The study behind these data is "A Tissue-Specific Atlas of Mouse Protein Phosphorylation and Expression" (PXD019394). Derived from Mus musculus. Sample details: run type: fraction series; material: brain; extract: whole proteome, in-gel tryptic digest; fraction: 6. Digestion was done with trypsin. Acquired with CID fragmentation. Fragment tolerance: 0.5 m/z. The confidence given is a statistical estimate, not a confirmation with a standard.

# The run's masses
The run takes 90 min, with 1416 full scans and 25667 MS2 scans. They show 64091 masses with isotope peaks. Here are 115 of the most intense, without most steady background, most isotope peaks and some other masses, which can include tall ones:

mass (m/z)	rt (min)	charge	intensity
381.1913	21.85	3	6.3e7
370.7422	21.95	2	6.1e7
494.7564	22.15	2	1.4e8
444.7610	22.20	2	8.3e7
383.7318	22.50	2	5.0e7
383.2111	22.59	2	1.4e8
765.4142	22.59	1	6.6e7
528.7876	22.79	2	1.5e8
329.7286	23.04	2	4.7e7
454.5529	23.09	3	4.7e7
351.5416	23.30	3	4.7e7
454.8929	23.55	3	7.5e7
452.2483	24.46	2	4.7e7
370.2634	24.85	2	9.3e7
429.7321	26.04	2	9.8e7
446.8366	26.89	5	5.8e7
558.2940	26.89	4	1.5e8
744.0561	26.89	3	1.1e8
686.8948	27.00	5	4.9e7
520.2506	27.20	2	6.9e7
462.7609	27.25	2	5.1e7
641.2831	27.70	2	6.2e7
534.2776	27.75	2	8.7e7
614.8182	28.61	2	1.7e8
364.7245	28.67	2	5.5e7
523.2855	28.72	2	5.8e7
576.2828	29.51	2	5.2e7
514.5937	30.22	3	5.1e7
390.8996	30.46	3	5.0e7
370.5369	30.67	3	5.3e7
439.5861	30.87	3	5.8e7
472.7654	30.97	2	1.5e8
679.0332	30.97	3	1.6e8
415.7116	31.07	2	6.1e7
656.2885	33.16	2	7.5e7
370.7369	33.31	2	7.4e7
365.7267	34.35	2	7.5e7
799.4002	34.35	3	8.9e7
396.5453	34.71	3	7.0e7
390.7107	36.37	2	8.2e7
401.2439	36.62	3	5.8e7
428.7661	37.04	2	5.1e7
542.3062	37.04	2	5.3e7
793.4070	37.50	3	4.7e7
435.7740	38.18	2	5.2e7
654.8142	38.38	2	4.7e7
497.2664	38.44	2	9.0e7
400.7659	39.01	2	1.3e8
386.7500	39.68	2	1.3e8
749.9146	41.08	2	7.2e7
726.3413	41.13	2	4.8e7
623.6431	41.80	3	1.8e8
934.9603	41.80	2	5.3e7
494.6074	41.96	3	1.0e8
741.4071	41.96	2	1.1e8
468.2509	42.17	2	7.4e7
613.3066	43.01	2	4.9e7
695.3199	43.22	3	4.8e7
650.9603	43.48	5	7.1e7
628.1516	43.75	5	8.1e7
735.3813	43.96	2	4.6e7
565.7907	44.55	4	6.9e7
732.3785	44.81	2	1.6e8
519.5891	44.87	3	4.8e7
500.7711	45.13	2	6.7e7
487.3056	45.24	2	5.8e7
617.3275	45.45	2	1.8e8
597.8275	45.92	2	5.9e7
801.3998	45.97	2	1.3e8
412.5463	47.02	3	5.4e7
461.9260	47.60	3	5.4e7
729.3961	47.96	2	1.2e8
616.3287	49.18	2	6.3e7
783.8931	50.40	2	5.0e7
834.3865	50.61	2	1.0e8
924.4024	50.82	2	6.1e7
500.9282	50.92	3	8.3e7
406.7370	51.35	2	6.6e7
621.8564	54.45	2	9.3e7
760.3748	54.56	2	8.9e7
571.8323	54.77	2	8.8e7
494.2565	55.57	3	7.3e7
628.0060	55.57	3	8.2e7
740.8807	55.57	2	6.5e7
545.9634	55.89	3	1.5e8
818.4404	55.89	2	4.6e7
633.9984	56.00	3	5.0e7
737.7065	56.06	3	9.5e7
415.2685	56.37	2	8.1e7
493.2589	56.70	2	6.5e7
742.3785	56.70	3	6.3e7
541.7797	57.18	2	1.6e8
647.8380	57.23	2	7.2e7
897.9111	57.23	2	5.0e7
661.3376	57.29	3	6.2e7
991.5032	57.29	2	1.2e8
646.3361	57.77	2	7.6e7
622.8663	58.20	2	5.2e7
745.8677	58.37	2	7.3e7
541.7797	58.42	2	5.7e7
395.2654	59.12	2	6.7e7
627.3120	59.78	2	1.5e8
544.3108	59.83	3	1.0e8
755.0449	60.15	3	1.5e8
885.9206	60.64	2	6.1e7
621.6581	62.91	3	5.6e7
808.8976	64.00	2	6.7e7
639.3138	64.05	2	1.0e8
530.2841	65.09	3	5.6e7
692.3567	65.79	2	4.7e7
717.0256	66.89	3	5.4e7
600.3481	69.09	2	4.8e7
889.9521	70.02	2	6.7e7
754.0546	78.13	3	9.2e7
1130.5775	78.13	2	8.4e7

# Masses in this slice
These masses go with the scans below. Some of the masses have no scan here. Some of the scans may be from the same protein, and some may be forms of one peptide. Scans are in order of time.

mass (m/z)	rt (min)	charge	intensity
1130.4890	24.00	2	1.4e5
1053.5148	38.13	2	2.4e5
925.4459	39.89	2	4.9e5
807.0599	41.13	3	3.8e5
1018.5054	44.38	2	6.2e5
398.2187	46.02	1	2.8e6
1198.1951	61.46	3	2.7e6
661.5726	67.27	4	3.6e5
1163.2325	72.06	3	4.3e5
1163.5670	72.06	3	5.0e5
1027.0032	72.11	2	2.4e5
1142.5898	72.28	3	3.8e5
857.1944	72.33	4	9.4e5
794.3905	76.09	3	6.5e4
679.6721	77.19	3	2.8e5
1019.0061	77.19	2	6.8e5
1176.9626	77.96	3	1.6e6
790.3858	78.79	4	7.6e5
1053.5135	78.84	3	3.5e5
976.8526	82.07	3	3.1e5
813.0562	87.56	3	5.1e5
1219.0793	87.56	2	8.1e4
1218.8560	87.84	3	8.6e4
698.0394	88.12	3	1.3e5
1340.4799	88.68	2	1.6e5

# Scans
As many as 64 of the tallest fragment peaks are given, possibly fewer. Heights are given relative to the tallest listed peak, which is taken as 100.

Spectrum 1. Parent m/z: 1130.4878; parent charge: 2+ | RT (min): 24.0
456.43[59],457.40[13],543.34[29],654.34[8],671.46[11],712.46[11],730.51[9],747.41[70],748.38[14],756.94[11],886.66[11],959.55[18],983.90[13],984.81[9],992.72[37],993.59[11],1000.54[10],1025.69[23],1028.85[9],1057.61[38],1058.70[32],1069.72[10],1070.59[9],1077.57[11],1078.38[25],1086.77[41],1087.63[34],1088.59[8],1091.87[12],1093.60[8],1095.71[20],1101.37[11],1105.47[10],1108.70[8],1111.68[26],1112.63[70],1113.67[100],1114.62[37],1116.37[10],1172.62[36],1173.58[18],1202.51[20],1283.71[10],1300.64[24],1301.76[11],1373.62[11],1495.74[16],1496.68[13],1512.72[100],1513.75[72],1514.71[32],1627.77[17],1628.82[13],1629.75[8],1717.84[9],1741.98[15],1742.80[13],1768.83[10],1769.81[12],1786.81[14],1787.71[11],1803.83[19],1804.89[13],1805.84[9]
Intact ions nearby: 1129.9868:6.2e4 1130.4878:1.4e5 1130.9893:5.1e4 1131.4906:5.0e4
Leading candidate: FQGNANDPDQN[+0.9840]GNNTQSPPSR via the M+1 peak (confidence 85%)
Labelled peaks: [(456.43, "y4"), (457.40, "y4 13C"), (543.34, "y5"), (654.34, "y6-NH3"), (671.46, "y6"), (730.51, "b7-NH3"), (747.41, "b7"), (748.38, "b7 13C"), (756.94, "y14^2+"), (886.66, "y8"), (959.55, "b9"), (992.72, "y19^2+"), (1000.54, "y9"), (1057.61, "y10"), (1058.70, "y10 13C"), (1172.62, "y11"), (1173.58, "y11 13C"), (1202.51, "b11"), (1300.64, "y12"), (1301.76, "y12 13C"), (1373.62, "b13"), (1495.74, "y14-NH3"), (1496.68, "y14-NH3 13C"), (1512.72, "y14"), (1513.75, "y14 13C"), (1627.77, "y15"), (1628.82, "y15 13C"), (1786.81, "b17-NH3"), (1787.71, "b17-NH3 13C"), (1803.83, "b17"), (1804.89, "b17 13C")]

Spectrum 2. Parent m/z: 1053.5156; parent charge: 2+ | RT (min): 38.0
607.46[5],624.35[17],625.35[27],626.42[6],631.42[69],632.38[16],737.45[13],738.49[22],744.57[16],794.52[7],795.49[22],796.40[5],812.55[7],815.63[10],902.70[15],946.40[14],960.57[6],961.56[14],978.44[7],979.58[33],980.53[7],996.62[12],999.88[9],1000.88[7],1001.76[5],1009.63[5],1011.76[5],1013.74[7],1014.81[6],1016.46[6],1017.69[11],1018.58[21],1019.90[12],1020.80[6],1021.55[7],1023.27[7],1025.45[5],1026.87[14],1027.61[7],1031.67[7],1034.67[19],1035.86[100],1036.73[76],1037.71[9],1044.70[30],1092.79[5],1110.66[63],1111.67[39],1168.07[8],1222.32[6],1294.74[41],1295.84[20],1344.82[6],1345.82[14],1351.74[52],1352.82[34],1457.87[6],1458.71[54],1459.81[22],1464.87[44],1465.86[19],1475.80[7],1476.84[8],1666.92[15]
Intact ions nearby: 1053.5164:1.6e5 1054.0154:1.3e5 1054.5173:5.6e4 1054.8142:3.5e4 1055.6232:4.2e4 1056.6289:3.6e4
Leading candidate: QSSHSDLGPSPPTALPSSANR (confidence 99%)
Labelled peaks: [(624.35, "b6-H2O"), (625.35, "b6-NH3"), (626.42, "b6-NH3 13C"), (631.42, "y6"), (632.38, "y6 13C"), (737.45, "b7-H2O"), (738.49, "b15^2+ or b7-NH3"), (744.57, "y7"), (794.52, "b8-H2O"), (795.49, "b8-NH3"), (796.40, "b8-NH3 13C"), (812.55, "b8"), (815.63, "y8"), (902.70, "y18^2+"), (978.44, "b10-H2O"), (996.62, "y10-NH3 or b10"), (1013.74, "y10"), (1044.70, "prec-H2O^2+"), (1092.79, "y11-H2O"), (1110.66, "y11"), (1111.67, "y11 13C"), (1294.74, "y13"), (1295.84, "y13 13C"), (1344.82, "b14-H2O"), (1351.74, "y14"), (1352.82, "y14 13C"), (1457.87, "b15-H2O"), (1458.71, "b15-NH3"), (1459.81, "b15-NH3 13C"), (1464.87, "y15"), (1465.86, "y15 13C"), (1475.80, "b15"), (1476.84, "b15 13C"), (1666.92, "y17")]

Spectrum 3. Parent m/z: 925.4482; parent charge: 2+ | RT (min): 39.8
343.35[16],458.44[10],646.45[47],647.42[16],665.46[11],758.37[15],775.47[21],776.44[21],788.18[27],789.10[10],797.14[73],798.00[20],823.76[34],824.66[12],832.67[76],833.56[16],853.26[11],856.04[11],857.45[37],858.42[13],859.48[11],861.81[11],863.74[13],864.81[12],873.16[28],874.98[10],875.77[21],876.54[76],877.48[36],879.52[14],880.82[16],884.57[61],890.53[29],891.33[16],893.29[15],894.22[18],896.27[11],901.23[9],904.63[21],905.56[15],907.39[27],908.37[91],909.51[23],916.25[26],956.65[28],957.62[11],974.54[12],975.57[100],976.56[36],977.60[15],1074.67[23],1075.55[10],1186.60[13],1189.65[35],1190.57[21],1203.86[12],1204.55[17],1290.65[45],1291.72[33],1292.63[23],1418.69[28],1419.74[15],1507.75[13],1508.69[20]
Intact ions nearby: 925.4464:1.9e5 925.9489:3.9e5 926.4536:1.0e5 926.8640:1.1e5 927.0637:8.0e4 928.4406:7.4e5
Leading candidate: SVAC[+71.0371]QTDVVTESTDPVK (confidence 90%)
Labelled peaks: [(343.35, "y3"), (458.44, "y4"), (646.45, "y6"), (647.42, "y6 13C"), (758.37, "b7-H2O"), (775.47, "y7"), (776.44, "b7"), (797.14, "y14^2+"), (832.67, "y15^2+"), (857.45, "b8-H2O"), (876.54, "y8"), (877.48, "y8 13C"), (974.54, "b9"), (975.57, "y9"), (976.56, "y9 13C"), (1074.67, "y10"), (1186.60, "b11-H2O"), (1189.65, "y11"), (1190.57, "y11 13C"), (1204.55, "b11"), (1290.65, "y12"), (1418.69, "y13"), (1419.74, "y13 13C"), (1507.75, "b14")]

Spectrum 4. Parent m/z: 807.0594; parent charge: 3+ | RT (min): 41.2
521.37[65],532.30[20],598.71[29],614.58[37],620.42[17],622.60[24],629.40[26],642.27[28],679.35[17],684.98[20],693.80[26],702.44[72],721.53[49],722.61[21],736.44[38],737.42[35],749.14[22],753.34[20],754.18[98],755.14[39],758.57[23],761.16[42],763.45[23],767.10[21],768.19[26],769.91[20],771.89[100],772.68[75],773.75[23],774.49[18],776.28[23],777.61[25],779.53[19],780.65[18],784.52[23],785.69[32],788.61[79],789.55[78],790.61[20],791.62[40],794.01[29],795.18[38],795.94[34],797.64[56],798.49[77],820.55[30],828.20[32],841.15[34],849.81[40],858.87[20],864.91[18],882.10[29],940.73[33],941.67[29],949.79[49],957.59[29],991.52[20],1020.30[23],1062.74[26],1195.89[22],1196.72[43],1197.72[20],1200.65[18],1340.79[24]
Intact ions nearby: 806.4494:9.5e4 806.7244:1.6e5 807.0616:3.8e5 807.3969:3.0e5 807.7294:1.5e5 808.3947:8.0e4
Leading candidate: RNWISENQEAQ[+0.9840]NQVTVSASEK (confidence 30%); RNWISEN[+0.9840]QEAQNQVTVSASEK (confidence 15%); RN[+0.9840]WISENQEAQNQVTVSASEK (confidence 10%); RNWISENQEAQNQVTVSASEK via the M+1 peak (confidence 10%)
Labelled peaks (best match): [(521.37, "y5"), (620.42, "y6"), (629.40, "a5"), (679.35, "b11^2+"), (721.53, "y7"), (722.61, "y7 13C"), (736.44, "b12^2+"), (820.55, "y8"), (849.81, "b14^2+"), (882.10, "y16^2+"), (949.79, "b16^2+"), (1062.74, "y10")]

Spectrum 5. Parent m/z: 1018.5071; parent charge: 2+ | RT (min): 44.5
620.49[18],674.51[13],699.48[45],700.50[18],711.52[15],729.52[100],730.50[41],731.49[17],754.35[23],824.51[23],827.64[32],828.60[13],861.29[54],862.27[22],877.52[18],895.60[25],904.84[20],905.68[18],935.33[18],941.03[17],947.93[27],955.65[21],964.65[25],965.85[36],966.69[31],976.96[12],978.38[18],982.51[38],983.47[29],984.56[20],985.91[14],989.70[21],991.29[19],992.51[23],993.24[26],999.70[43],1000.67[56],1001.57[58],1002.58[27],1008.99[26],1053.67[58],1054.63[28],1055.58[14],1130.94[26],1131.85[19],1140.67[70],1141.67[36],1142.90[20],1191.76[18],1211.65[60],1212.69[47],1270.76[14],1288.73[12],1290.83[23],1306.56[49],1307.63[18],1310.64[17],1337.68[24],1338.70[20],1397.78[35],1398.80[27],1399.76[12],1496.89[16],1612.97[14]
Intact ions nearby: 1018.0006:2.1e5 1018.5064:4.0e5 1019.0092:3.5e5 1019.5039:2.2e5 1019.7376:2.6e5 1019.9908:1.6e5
Leading candidate: GPPGDDVSVASPNIPETGTPK via the M+1 peak (confidence 90%)
Labelled peaks: [(699.48, "y14^2+"), (729.52, "y7"), (730.50, "y7 13C"), (824.51, "b9 or y8-H2O"), (877.52, "b10-H2O"), (895.60, "b10"), (941.03, "y19^2+"), (982.51, "b11"), (983.47, "b11 13C"), (989.70, "y20^2+"), (1008.99, "prec-H2O^2+"), (1053.67, "y10"), (1054.63, "y10 13C"), (1140.67, "y11"), (1141.67, "y11 13C"), (1211.65, "y12"), (1212.69, "y12 13C"), (1288.73, "b14-H2O"), (1306.56, "b14"), (1307.63, "b14 13C"), (1310.64, "y13"), (1397.78, "y14"), (1398.80, "y14 13C"), (1496.89, "y15")]

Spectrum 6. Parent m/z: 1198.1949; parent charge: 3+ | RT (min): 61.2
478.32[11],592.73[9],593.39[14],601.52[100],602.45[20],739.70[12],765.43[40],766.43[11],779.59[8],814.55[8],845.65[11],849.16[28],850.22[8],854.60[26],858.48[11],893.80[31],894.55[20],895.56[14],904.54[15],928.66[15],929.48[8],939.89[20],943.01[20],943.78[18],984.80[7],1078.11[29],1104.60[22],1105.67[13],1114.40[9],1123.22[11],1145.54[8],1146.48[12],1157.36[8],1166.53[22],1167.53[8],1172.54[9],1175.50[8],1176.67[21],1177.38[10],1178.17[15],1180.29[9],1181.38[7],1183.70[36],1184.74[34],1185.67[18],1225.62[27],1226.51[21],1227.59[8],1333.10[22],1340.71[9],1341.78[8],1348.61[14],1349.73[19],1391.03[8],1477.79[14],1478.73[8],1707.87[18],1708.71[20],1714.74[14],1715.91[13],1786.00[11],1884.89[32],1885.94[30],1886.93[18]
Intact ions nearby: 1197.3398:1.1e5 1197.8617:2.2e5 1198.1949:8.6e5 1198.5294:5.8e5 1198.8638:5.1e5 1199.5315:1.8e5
Leading candidate: LGLGIDEDDPTVDDTSAAVTEEM[+15.9949]PPLEGDDDTSR via the M+1 peak (confidence 35%)
Labelled peaks: [(478.32, "y4"), (593.39, "y5"), (601.52, "y11^2+"), (739.70, "y13^2+"), (765.43, "y7"), (766.43, "y7 13C"), (849.16, "b17-H2O^2+"), (854.60, "y15^2+"), (893.80, "b18^2+"), (928.66, "b9"), (929.48, "b9 13C"), (939.89, "y17^2+"), (943.01, "b19^2+"), (984.80, "b20-H2O^2+"), (1104.60, "y10"), (1105.67, "y10 13C"), (1183.70, "y22^2+ or y11-H2O"), (1225.62, "b12"), (1226.51, "b12 13C"), (1340.71, "b13"), (1341.78, "b13 13C"), (1348.61, "y12"), (1349.73, "b26^2+"), (1477.79, "y13"), (1478.73, "y13 13C"), (1707.87, "y15"), (1708.71, "y15 13C"), (1714.74, "b17"), (1715.91, "b17 13C"), (1786.00, "b18"), (1884.89, "b19"), (1885.94, "b19 13C")]

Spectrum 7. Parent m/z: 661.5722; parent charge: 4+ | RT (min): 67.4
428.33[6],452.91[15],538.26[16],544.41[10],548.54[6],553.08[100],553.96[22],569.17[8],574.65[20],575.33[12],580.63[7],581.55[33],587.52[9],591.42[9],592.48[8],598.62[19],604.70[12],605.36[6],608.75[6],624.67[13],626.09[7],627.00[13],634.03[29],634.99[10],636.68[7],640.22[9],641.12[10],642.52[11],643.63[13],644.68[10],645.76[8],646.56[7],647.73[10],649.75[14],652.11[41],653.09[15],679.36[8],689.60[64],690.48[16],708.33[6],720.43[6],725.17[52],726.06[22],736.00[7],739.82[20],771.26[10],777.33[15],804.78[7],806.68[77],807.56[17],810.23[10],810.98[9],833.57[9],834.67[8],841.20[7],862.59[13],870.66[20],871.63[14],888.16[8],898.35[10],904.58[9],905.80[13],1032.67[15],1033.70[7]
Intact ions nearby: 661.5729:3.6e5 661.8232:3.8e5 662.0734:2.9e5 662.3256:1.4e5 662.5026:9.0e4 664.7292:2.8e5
Leading candidate: TNVLYELAQYASE[+57.0215]PSEQEHLHK (confidence 25%); TNVLYELAQYASEPSEQEH[+57.0215]LHK (confidence 15%); TNVLYELAQYASEPSEQEHLH[+57.0215]K (confidence 15%); TNVLYELAQYASEPSEQE[+57.0215]HLHK (confidence 10%)
The site of the modification is ambiguous.
Labelled peaks (best match): [(428.33, "b4"), (553.08, "y9^2+"), (591.42, "b5"), (634.03, "b11^2+"), (689.60, "y11^2+"), (720.43, "b6"), (725.17, "y12^2+"), (806.68, "y13^2+"), (833.57, "b7"), (862.59, "b15^2+"), (870.66, "y14^2+"), (904.58, "b8"), (1032.67, "b9"), (1033.70, "b9 13C")]

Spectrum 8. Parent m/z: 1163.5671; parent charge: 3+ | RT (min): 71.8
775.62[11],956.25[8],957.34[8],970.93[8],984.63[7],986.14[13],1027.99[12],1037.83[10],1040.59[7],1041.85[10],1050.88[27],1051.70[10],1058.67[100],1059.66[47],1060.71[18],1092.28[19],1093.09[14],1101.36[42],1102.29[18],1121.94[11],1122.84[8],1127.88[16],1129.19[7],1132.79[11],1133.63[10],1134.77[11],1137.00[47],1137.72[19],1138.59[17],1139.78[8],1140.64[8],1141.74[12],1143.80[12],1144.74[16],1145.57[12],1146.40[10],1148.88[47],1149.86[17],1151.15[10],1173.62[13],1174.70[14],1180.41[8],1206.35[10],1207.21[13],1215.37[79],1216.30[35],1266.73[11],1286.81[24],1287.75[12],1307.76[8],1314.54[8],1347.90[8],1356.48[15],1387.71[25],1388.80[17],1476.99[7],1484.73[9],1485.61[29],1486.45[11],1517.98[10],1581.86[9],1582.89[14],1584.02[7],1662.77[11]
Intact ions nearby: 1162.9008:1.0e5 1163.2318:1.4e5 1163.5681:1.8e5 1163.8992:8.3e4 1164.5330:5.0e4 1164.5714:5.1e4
Leading candidate: YLELPPRPSPESSESDWETLDPSVLEDASLK via the M+2 peak (confidence 90%)
Labelled peaks: [(775.62, "y7"), (986.14, "b17^2+"), (1040.59, "y10-H2O"), (1050.88, "b18^2+"), (1058.67, "y10"), (1059.66, "y10 13C"), (1092.28, "b19-H2O^2+"), (1101.36, "b19^2+"), (1132.79, "b10-H2O"), (1133.63, "b10-H2O 13C"), (1148.88, "b20-H2O^2+"), (1173.62, "y11"), (1206.35, "b21-H2O^2+"), (1215.37, "b21^2+"), (1286.81, "y12"), (1287.75, "y12 13C"), (1347.90, "b24-H2O^2+"), (1387.71, "y13 or y25^2+"), (1484.73, "y27^2+"), (1582.89, "b14"), (1584.02, "b14 13C")]

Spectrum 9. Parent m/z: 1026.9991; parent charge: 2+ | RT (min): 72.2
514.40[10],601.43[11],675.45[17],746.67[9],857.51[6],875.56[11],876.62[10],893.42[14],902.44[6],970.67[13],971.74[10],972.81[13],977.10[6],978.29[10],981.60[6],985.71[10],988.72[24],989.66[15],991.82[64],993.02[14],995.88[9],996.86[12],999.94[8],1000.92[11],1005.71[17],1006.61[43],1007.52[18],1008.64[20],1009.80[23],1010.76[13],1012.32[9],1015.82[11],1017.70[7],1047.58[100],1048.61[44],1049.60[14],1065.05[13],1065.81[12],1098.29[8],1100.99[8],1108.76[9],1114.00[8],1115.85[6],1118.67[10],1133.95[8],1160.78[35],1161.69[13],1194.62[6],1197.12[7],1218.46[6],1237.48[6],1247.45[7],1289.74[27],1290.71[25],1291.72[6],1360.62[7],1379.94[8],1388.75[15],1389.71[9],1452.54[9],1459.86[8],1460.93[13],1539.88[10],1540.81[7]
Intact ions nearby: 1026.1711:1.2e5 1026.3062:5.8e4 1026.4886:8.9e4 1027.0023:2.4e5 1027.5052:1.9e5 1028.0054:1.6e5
Leading candidate: M[+15.9949]TLTMAVELPDSFSPELR (confidence 50%); MTLTM[+15.9949]AVELPDSFSPELR (confidence 40%)
The site of the modification is ambiguous.
Labelled peaks (best match): [(514.40, "y4"), (601.43, "y5"), (875.56, "b8-H2O"), (893.42, "b8"), (1006.61, "b9"), (1007.52, "b9 13C"), (1047.58, "y9"), (1048.61, "y9 13C"), (1160.78, "y10"), (1161.69, "y10 13C"), (1289.74, "y11"), (1290.71, "y11 13C"), (1388.75, "y12"), (1389.71, "y12 13C"), (1459.86, "y13"), (1539.88, "b14"), (1540.81, "b14 13C")]

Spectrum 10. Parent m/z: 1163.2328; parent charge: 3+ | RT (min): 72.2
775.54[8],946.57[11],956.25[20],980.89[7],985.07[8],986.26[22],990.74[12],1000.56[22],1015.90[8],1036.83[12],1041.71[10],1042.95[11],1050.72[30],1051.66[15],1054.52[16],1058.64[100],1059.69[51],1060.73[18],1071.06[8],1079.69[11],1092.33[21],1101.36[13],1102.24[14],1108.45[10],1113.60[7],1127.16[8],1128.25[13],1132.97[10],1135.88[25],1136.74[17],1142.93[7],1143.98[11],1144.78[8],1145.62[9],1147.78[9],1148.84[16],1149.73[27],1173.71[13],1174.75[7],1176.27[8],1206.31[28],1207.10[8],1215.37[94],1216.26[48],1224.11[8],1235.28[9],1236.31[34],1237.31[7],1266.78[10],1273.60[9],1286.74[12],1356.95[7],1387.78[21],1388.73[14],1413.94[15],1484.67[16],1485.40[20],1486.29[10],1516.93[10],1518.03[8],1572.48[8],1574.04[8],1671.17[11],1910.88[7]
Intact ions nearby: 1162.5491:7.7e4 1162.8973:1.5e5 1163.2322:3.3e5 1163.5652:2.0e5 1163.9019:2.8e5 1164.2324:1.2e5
Leading candidate: YLELPPRPSPESSESDWETLDPSVLEDASLK via the M+1 peak (confidence 35%)
Labelled peaks: [(775.54, "y7"), (986.26, "b17^2+"), (1041.71, "b18-H2O^2+ or y10-NH3"), (1050.72, "b18^2+"), (1058.64, "y10"), (1059.69, "y10 13C"), (1071.06, "y29^3+"), (1101.36, "b19^2+"), (1148.84, "b20-H2O^2+"), (1173.71, "y11"), (1174.75, "y11 13C"), (1206.31, "b21-H2O^2+"), (1215.37, "b21^2+"), (1286.74, "y12"), (1356.95, "b24^2+"), (1387.78, "y13 or y25^2+"), (1484.67, "y27^2+"), (1516.93, "y14"), (1518.03, "y14 13C"), (1671.17, "b30^2+")]

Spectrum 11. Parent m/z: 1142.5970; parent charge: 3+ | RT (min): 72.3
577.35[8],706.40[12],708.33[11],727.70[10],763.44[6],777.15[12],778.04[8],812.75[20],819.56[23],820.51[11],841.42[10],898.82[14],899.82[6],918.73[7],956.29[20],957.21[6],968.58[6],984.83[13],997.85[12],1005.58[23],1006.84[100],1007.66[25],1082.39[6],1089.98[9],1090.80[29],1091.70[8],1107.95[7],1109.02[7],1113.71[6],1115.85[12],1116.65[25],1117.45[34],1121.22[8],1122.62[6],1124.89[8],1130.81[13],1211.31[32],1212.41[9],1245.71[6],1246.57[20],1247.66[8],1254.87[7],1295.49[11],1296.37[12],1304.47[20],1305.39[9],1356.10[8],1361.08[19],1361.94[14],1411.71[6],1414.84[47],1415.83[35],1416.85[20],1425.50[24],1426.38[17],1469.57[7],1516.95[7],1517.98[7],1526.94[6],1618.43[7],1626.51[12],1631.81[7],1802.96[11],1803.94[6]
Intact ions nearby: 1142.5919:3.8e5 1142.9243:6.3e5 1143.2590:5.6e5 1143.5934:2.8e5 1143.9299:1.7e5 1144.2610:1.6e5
Leading candidate: VPAHISLLHVEQEVAGDDTPALQSVLESDTVR (confidence 90%)
Labelled peaks: [(577.35, "y5"), (706.40, "y6"), (727.70, "b13^2+ or b21^3+"), (777.15, "b14^2+"), (812.75, "b15^2+"), (819.56, "y7"), (820.51, "y7 13C"), (841.42, "b16^2+"), (898.82, "b17^2+"), (918.73, "y8"), (956.29, "b18^2+"), (968.58, "b9"), (1005.58, "y9"), (1006.84, "b19^2+"), (1090.80, "b21^2+"), (1115.85, "y21^2+"), (1116.65, "y10-NH3"), (1211.31, "b23^2+"), (1245.71, "b24-H2O^2+"), (1246.57, "y11"), (1247.66, "y11 13C"), (1254.87, "b24^2+"), (1304.47, "b25^2+"), (1361.08, "b26^2+"), (1414.84, "y13"), (1415.83, "y13 13C"), (1425.50, "b27^2+"), (1626.51, "b31^2+"), (1802.96, "y17"), (1803.94, "y17 13C")]

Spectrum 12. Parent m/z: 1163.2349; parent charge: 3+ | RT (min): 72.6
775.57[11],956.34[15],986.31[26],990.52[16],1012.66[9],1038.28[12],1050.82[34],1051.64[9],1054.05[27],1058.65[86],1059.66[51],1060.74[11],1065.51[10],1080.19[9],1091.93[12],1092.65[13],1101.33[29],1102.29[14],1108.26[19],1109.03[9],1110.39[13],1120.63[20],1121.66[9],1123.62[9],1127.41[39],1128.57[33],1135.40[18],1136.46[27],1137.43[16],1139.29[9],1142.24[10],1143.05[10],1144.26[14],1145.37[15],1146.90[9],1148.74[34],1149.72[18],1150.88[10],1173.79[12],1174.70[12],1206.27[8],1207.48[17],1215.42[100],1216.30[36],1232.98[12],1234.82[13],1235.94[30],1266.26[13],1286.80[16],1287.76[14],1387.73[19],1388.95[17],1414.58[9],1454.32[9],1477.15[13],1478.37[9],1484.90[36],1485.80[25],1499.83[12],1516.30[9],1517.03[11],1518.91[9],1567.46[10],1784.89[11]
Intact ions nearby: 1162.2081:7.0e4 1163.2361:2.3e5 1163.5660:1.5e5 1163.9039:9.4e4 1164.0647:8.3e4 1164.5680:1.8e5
Leading candidate: YLELPPRPSPESSESDWETLDPSVLEDASLK via the M+1 peak (confidence 40%)
Labelled peaks: [(775.57, "y7"), (986.31, "b17^2+"), (990.52, "y27^3+"), (1050.82, "b18^2+"), (1058.65, "y10"), (1059.66, "y10 13C"), (1101.33, "b19^2+"), (1148.74, "b20-H2O^2+"), (1173.79, "y11"), (1206.27, "b21-H2O^2+"), (1215.42, "b21^2+"), (1286.80, "y12"), (1287.76, "y12 13C"), (1387.73, "y13 or y25^2+"), (1484.90, "y27^2+"), (1499.83, "y14-NH3"), (1517.03, "y14"), (1784.89, "b16")]

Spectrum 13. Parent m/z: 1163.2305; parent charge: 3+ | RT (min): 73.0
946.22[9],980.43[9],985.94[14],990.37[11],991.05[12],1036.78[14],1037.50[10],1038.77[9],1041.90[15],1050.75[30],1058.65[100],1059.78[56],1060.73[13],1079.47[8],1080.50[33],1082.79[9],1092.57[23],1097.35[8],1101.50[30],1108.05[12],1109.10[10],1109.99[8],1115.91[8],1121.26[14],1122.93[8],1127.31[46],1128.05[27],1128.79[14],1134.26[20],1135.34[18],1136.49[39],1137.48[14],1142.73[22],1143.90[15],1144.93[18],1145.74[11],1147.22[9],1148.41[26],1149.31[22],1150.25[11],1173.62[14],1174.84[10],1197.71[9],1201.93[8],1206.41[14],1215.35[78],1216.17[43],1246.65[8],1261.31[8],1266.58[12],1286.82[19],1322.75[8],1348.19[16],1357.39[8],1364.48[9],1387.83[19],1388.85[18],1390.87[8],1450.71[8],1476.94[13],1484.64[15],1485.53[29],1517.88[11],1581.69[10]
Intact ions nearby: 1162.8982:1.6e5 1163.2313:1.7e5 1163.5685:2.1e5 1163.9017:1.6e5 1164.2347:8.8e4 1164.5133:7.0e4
Leading candidate: YLELPPRPSPESSESDWETLDPSVLEDASLK via the M+1 peak (confidence 90%)
Labelled peaks: [(985.94, "b17^2+"), (1050.75, "b18^2+"), (1058.65, "y10"), (1059.78, "y10 13C"), (1173.62, "y11"), (1215.35, "b21^2+"), (1261.31, "y23^2+"), (1286.82, "y12"), (1387.83, "y13 or y25^2+")]

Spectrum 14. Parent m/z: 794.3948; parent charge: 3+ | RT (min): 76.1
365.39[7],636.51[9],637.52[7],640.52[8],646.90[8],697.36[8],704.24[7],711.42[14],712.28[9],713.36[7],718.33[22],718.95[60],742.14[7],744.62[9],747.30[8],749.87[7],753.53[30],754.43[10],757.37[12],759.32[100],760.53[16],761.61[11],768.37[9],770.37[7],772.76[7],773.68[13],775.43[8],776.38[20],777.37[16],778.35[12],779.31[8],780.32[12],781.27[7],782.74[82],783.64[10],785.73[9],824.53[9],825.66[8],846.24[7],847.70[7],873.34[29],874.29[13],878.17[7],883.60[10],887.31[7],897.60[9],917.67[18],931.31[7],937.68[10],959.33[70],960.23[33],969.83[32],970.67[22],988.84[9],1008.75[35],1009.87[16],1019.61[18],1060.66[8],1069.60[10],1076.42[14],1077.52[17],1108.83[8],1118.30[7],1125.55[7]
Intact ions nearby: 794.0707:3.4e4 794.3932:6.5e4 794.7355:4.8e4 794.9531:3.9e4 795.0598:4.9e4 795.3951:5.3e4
Leading candidate: LNHVGDWGTQ[+0.9840]FGMLIAHLQDK (confidence 80%)
Labelled peaks: [(365.39, "b3"), (640.52, "y5"), (711.42, "y6"), (712.28, "y6 13C"), (718.95, "y19^3+"), (770.37, "b14-H2O^2+"), (780.32, "y14^2+"), (824.53, "y7"), (873.34, "y15^2+"), (937.68, "y8"), (959.33, "y17^2+"), (1008.75, "y18^2+"), (1060.66, "b19^2+"), (1077.52, "y19^2+"), (1118.30, "b20^2+")]

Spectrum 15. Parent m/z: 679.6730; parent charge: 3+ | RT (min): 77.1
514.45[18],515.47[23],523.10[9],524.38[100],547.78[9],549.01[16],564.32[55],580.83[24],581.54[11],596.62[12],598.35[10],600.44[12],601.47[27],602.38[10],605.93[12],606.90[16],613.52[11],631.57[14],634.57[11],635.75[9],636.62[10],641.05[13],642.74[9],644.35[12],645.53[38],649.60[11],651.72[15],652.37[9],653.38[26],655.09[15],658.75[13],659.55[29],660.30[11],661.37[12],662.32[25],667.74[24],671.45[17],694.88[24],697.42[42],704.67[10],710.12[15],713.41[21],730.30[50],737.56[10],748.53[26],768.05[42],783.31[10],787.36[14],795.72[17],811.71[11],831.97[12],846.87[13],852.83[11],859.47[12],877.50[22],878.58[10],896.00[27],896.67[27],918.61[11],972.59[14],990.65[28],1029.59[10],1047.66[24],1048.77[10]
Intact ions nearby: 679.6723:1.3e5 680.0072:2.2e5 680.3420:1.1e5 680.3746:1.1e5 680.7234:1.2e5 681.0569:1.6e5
Leading candidate: MTLTMAVELPDSFSPELR (confidence 99%)
Labelled peaks: [(514.45, "y4"), (524.38, "y9^2+"), (601.47, "y5"), (602.38, "y5 13C"), (645.53, "y11^2+ or b12^2+"), (730.30, "y13^2+"), (748.53, "y6 or b7"), (877.50, "b8"), (878.58, "b8 13C"), (990.65, "b9"), (1047.66, "y9"), (1048.77, "y9 13C")]

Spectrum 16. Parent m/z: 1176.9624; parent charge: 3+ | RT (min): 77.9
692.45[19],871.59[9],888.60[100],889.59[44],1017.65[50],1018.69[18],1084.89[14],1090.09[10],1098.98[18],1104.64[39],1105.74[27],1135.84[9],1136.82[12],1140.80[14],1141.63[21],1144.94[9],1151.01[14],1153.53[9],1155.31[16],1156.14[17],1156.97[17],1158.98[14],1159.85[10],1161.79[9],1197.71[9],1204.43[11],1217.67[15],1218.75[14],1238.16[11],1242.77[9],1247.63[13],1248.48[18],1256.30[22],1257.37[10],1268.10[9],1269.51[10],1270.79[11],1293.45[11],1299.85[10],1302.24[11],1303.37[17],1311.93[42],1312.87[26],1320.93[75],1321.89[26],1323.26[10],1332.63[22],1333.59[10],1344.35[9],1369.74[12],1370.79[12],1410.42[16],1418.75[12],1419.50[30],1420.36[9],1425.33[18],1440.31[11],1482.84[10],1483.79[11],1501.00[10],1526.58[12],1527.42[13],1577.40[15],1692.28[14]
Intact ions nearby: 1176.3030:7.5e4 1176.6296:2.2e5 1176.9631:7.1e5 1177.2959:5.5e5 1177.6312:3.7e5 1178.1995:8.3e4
Leading candidate: SEAIAKPVTSNTAVLTTGLDLLDLSEPVSQTQTK via the M+1 peak (confidence 85%)
Labelled peaks: [(692.45, "y6"), (871.59, "b18^2+ or y8-NH3"), (888.60, "y8"), (889.59, "y8 13C"), (1017.65, "y9"), (1018.69, "y9 13C"), (1104.64, "y10"), (1105.74, "y10 13C"), (1156.14, "b23^2+ or y22-H2O^2+"), (1217.67, "y11"), (1218.75, "y11 13C"), (1242.77, "a13"), (1256.30, "b25^2+"), (1270.79, "b13"), (1311.93, "b26-H2O^2+"), (1320.93, "b26^2+"), (1332.63, "y12"), (1333.59, "y12 13C"), (1418.75, "b28^2+"), (1482.84, "b15"), (1483.79, "b15 13C"), (1526.58, "b30^2+")]

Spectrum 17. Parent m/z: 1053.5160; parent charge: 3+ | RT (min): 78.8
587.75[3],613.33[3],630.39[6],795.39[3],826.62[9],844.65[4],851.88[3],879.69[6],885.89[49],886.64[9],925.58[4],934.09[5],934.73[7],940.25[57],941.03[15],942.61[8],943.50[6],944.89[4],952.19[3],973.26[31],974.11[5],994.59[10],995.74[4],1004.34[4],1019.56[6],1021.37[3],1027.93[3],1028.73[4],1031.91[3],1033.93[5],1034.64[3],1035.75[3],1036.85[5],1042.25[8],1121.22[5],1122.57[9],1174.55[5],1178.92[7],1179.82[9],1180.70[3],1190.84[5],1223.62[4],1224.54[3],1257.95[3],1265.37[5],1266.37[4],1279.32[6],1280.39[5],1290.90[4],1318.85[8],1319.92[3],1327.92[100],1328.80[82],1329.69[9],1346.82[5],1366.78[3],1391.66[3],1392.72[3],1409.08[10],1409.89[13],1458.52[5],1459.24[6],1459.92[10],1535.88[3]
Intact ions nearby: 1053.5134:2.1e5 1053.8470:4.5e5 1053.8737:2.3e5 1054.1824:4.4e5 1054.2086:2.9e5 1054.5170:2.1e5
Leading candidate: EIVYPSIDESHWLSNVDGTHWLEYIR (confidence 99%)
Labelled peaks: [(795.39, "y13^2+"), (885.89, "b15^2+"), (940.25, "y23^3+"), (973.26, "y24^3+"), (1174.55, "y9"), (1279.32, "y21^2+"), (1327.92, "y22^2+"), (1409.08, "y23^2+")]

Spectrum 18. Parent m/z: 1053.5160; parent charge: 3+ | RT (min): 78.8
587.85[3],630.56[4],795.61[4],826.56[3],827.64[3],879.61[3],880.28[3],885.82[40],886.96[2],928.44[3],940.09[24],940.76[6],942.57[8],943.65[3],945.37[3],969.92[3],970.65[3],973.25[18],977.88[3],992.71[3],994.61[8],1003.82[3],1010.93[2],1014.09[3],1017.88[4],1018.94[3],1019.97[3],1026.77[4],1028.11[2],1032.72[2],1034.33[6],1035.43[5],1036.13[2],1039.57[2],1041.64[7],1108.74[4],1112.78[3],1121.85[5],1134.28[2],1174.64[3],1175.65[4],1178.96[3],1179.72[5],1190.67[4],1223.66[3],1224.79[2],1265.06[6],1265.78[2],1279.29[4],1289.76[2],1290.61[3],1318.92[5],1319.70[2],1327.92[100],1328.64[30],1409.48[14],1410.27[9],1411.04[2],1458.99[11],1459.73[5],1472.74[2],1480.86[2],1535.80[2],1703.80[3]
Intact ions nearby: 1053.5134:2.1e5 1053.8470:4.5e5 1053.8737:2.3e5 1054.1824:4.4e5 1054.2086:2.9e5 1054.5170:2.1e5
The same precursor as scan 17 and at about the same time. The peaks in common include that scan's y9, y13^2+, y21^2+, y22^2+, y23^2+, y23^3+ and y24^3+.
Leading candidate: EIVYPSIDESHWLSNVDGTHWLEYIR (confidence 90%)
Labelled peaks: [(795.61, "y13^2+"), (885.82, "b15^2+ or y22^3+"), (940.09, "y23^3+"), (973.25, "y24^3+"), (1174.64, "y9"), (1279.29, "y21^2+"), (1289.76, "y10"), (1327.92, "y22^2+"), (1409.48, "y23^2+"), (1458.99, "y24^2+")]

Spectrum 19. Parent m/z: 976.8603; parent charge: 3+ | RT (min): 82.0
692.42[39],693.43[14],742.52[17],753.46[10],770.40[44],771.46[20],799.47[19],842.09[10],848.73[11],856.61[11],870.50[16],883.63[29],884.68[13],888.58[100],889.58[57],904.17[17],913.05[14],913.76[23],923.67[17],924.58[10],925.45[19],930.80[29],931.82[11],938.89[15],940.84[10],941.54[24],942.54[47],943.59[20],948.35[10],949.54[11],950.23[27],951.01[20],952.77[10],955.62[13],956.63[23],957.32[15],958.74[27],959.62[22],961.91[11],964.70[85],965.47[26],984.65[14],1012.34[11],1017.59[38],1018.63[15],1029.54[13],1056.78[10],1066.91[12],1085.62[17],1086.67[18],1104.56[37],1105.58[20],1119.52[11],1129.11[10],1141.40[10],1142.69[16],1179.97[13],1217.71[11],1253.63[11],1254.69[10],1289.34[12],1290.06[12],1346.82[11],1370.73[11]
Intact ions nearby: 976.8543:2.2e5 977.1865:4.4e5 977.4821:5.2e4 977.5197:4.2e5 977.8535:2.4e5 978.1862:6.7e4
Leading candidate: PVTSNTAVLTTGLDLLDLSEPVSQTQTK (confidence 90%)
Labelled peaks: [(692.42, "y6"), (693.43, "y6 13C"), (753.46, "b8-NH3"), (770.40, "b8"), (771.46, "b8 13C"), (856.61, "b17^2+"), (870.50, "y8-H2O"), (883.63, "b9"), (884.68, "b9 13C"), (888.58, "y8"), (889.58, "y8 13C"), (913.05, "b18^2+"), (956.63, "b19^2+ or a10"), (984.65, "b10"), (1017.59, "y9"), (1018.63, "y9 13C"), (1085.62, "b11"), (1104.56, "y10"), (1105.58, "y10 13C"), (1142.69, "b12"), (1217.71, "y11"), (1370.73, "b14")]

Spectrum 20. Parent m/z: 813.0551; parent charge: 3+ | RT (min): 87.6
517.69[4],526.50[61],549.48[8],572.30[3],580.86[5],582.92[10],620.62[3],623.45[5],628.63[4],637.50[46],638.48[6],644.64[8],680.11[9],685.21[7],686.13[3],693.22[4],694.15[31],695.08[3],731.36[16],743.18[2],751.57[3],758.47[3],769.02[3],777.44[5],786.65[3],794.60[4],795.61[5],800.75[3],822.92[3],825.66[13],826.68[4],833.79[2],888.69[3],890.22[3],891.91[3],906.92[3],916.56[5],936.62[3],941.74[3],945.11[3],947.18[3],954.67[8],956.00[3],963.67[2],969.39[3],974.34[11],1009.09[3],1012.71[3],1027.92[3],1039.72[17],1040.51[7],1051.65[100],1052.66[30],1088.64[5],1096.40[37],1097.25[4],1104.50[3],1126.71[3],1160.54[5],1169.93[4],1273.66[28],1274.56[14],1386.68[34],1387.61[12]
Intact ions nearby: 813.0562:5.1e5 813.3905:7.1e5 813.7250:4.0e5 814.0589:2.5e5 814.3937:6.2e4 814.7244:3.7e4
Leading candidate: VFIMDNC[+57.0215]EELIPEYLNFIR + a sodium ion in place of a proton (+21.982 Da) (site open) (confidence 90%)
Labelled peaks: [(526.50, "y8^2+"), (549.48, "y4"), (580.86, "b9^2+"), (582.92, "y9^2+"), (637.50, "b10^2+"), (694.15, "b11^2+"), (825.66, "y6"), (826.68, "y6 13C"), (916.56, "y14^2+"), (945.11, "b15^2+"), (954.67, "y7"), (974.34, "y15^2+"), (1039.72, "y16^2+"), (1051.65, "y8"), (1052.66, "y8 13C"), (1096.40, "y17^2+"), (1160.54, "b9"), (1273.66, "b10"), (1274.56, "b10 13C"), (1386.68, "b11"), (1387.61, "b11 13C")]

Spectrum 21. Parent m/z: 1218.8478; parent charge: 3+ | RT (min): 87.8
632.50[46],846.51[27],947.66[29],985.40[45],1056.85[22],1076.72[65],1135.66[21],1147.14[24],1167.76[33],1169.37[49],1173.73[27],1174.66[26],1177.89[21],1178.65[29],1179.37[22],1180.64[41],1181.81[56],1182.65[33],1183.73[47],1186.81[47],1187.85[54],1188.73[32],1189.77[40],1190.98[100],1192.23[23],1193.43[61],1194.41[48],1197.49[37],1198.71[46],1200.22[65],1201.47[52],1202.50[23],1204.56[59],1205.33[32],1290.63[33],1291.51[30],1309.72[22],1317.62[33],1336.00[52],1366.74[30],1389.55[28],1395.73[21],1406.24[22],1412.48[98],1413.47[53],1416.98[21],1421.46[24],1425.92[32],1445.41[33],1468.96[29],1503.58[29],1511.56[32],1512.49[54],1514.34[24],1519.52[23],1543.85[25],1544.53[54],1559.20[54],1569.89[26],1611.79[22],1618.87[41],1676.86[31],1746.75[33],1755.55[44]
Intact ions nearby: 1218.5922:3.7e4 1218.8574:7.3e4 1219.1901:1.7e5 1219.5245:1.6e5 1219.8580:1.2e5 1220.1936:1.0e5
Leading candidate: C[+57.0215]MATYGEGDPTDNAQDFYDWLQETDVDLTGVK (confidence 90%)
Labelled peaks: [(632.50, "y6"), (846.51, "y8"), (947.66, "y9"), (985.40, "b9"), (1076.72, "y10 or b19^2+"), (1169.37, "b20^2+"), (1179.37, "y20^2+"), (1204.56, "y11"), (1317.62, "y12"), (1336.00, "y23^2+"), (1412.48, "b13"), (1413.47, "b13 13C"), (1421.46, "y25^2+"), (1512.49, "b26^2+"), (1569.89, "b27^2+"), (1611.79, "b15"), (1618.87, "y14"), (1676.86, "b29^2+")]

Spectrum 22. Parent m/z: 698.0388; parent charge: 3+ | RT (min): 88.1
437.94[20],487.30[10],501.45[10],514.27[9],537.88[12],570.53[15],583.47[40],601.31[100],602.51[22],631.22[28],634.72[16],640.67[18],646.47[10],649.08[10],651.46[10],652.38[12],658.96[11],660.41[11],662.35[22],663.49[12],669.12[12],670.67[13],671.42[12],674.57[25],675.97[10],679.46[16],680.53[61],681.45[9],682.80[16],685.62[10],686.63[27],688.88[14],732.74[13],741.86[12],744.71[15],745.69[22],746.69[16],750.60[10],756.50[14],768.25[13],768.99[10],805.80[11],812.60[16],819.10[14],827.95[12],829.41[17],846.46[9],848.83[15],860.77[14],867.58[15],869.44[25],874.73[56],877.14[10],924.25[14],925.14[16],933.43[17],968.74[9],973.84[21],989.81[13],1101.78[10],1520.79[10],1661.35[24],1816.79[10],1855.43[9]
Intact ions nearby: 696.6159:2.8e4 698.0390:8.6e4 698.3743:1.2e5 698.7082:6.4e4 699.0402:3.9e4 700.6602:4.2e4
Leading candidate: ILELLYSWTVC[+57.0215]LPEEVK (confidence 99%)
Labelled peaks: [(437.94, "y7^2+"), (537.88, "y9^2+"), (583.47, "y5-H2O"), (601.31, "y5 or b10-H2O^2+"), (631.22, "y10^2+"), (674.57, "y11^2+"), (745.69, "b6"), (812.60, "y13^2+"), (869.44, "y14^2+"), (874.73, "y7"), (924.25, "b15^2+"), (973.84, "y8 or b16^2+"), (1101.78, "b9-H2O")]

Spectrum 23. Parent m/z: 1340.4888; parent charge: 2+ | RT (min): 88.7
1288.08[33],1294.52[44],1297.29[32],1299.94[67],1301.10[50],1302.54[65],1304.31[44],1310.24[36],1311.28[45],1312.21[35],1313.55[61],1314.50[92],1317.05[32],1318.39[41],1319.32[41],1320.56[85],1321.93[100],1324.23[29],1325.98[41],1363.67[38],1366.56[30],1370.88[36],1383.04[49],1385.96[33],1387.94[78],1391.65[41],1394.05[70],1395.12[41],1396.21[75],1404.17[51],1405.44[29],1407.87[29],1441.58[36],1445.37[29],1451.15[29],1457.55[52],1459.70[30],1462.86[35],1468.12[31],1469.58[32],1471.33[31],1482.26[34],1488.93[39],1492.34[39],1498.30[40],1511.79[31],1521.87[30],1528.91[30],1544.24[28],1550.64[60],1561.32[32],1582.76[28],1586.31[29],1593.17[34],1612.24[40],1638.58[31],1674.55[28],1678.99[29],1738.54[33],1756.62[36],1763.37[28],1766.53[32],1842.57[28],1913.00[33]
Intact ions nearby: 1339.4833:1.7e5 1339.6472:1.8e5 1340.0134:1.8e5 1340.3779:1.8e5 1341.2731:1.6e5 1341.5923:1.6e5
Leading candidate: no confident match

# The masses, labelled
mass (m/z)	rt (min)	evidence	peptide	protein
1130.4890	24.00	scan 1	FQGNANDPDQN[+0.9840]GNNTQSPPSR via the M+1 peak	Cttnbp2
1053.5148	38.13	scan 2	QSSHSDLGPSPPTALPSSANR	Cttnbp2
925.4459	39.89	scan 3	SVAC[+71.0371]QTDVVTESTDPVK	Cttnbp2
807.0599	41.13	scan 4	RNWISENQEAQ[+0.9840]NQVTVSASEK (only a guess)	Pex5l, if the peptide is right
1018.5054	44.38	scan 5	GPPGDDVSVASPNIPETGTPK via the M+1 peak	-
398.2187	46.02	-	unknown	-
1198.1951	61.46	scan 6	LGLGIDEDDPTVDDTSAAVTEEM[+15.9949]PPLEGDDDTSR via the M+1 peak (only a guess)	Hsp90aa1, if the peptide is right
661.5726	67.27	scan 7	TNVLYELAQYASE[+57.0215]PSEQEHLHK (only a guess)	Por, if the peptide is right
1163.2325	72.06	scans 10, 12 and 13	YLELPPRPSPESSESDWETLDPSVLEDASLK via the M+1 peak	Avl9
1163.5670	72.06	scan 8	YLELPPRPSPESSESDWETLDPSVLEDASLK via the M+2 peak	Avl9
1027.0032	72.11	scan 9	M[+15.9949]TLTMAVELPDSFSPELR (site uncertain)	Grk2
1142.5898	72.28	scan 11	VPAHISLLHVEQEVAGDDTPALQSVLESDTVR	Abcf3
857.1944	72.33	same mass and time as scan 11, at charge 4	VPAHISLLHVEQEVAGDDTPALQSVLESDTVR	Abcf3
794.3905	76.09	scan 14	LNHVGDWGTQ[+0.9840]FGMLIAHLQDK (uncertain)	Rars1, if the peptide is right
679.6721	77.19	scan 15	MTLTMAVELPDSFSPELR	Grk2
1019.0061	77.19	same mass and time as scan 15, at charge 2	MTLTMAVELPDSFSPELR	Grk2
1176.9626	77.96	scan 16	SEAIAKPVTSNTAVLTTGLDLLDLSEPVSQTQTK via the M+1 peak	a variant or close relative of Pex5l
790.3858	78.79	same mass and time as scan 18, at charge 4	EIVYPSIDESHWLSNVDGTHWLEYIR	Mtmr1
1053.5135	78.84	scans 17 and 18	EIVYPSIDESHWLSNVDGTHWLEYIR	Mtmr1
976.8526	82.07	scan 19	PVTSNTAVLTTGLDLLDLSEPVSQTQTK	a variant or close relative of Pex5l
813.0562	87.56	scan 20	VFIMDNC[+57.0215]EELIPEYLNFIR, carrying a sodium ion in place of a proton (+21.982 Da) at an undetermined site	Hsp90aa1
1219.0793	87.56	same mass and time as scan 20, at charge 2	VFIMDNC[+57.0215]EELIPEYLNFIR and a sodium ion in place of a proton (+21.982 Da), position not fixed by the fragments	Hsp90aa1
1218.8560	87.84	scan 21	C[+57.0215]MATYGEGDPTDNAQDFYDWLQETDVDLTGVK	Por
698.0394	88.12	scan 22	ILELLYSWTVC[+57.0215]LPEEVK	Gga1
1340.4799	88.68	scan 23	unknown	-

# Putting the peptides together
- Scans 1, 2 and 3: 3 peptides of Cortactin-binding protein 2 (Cttnbp2, B9EJA2). These scans cover residues 303-319, 358-378 and 449-469 of its 1648 residues.
- Scans 16 and 19: 2 peptides of PEX5-related protein (Pex5l, Q8C437) or of its close relatives. Scan 4 may belong here too.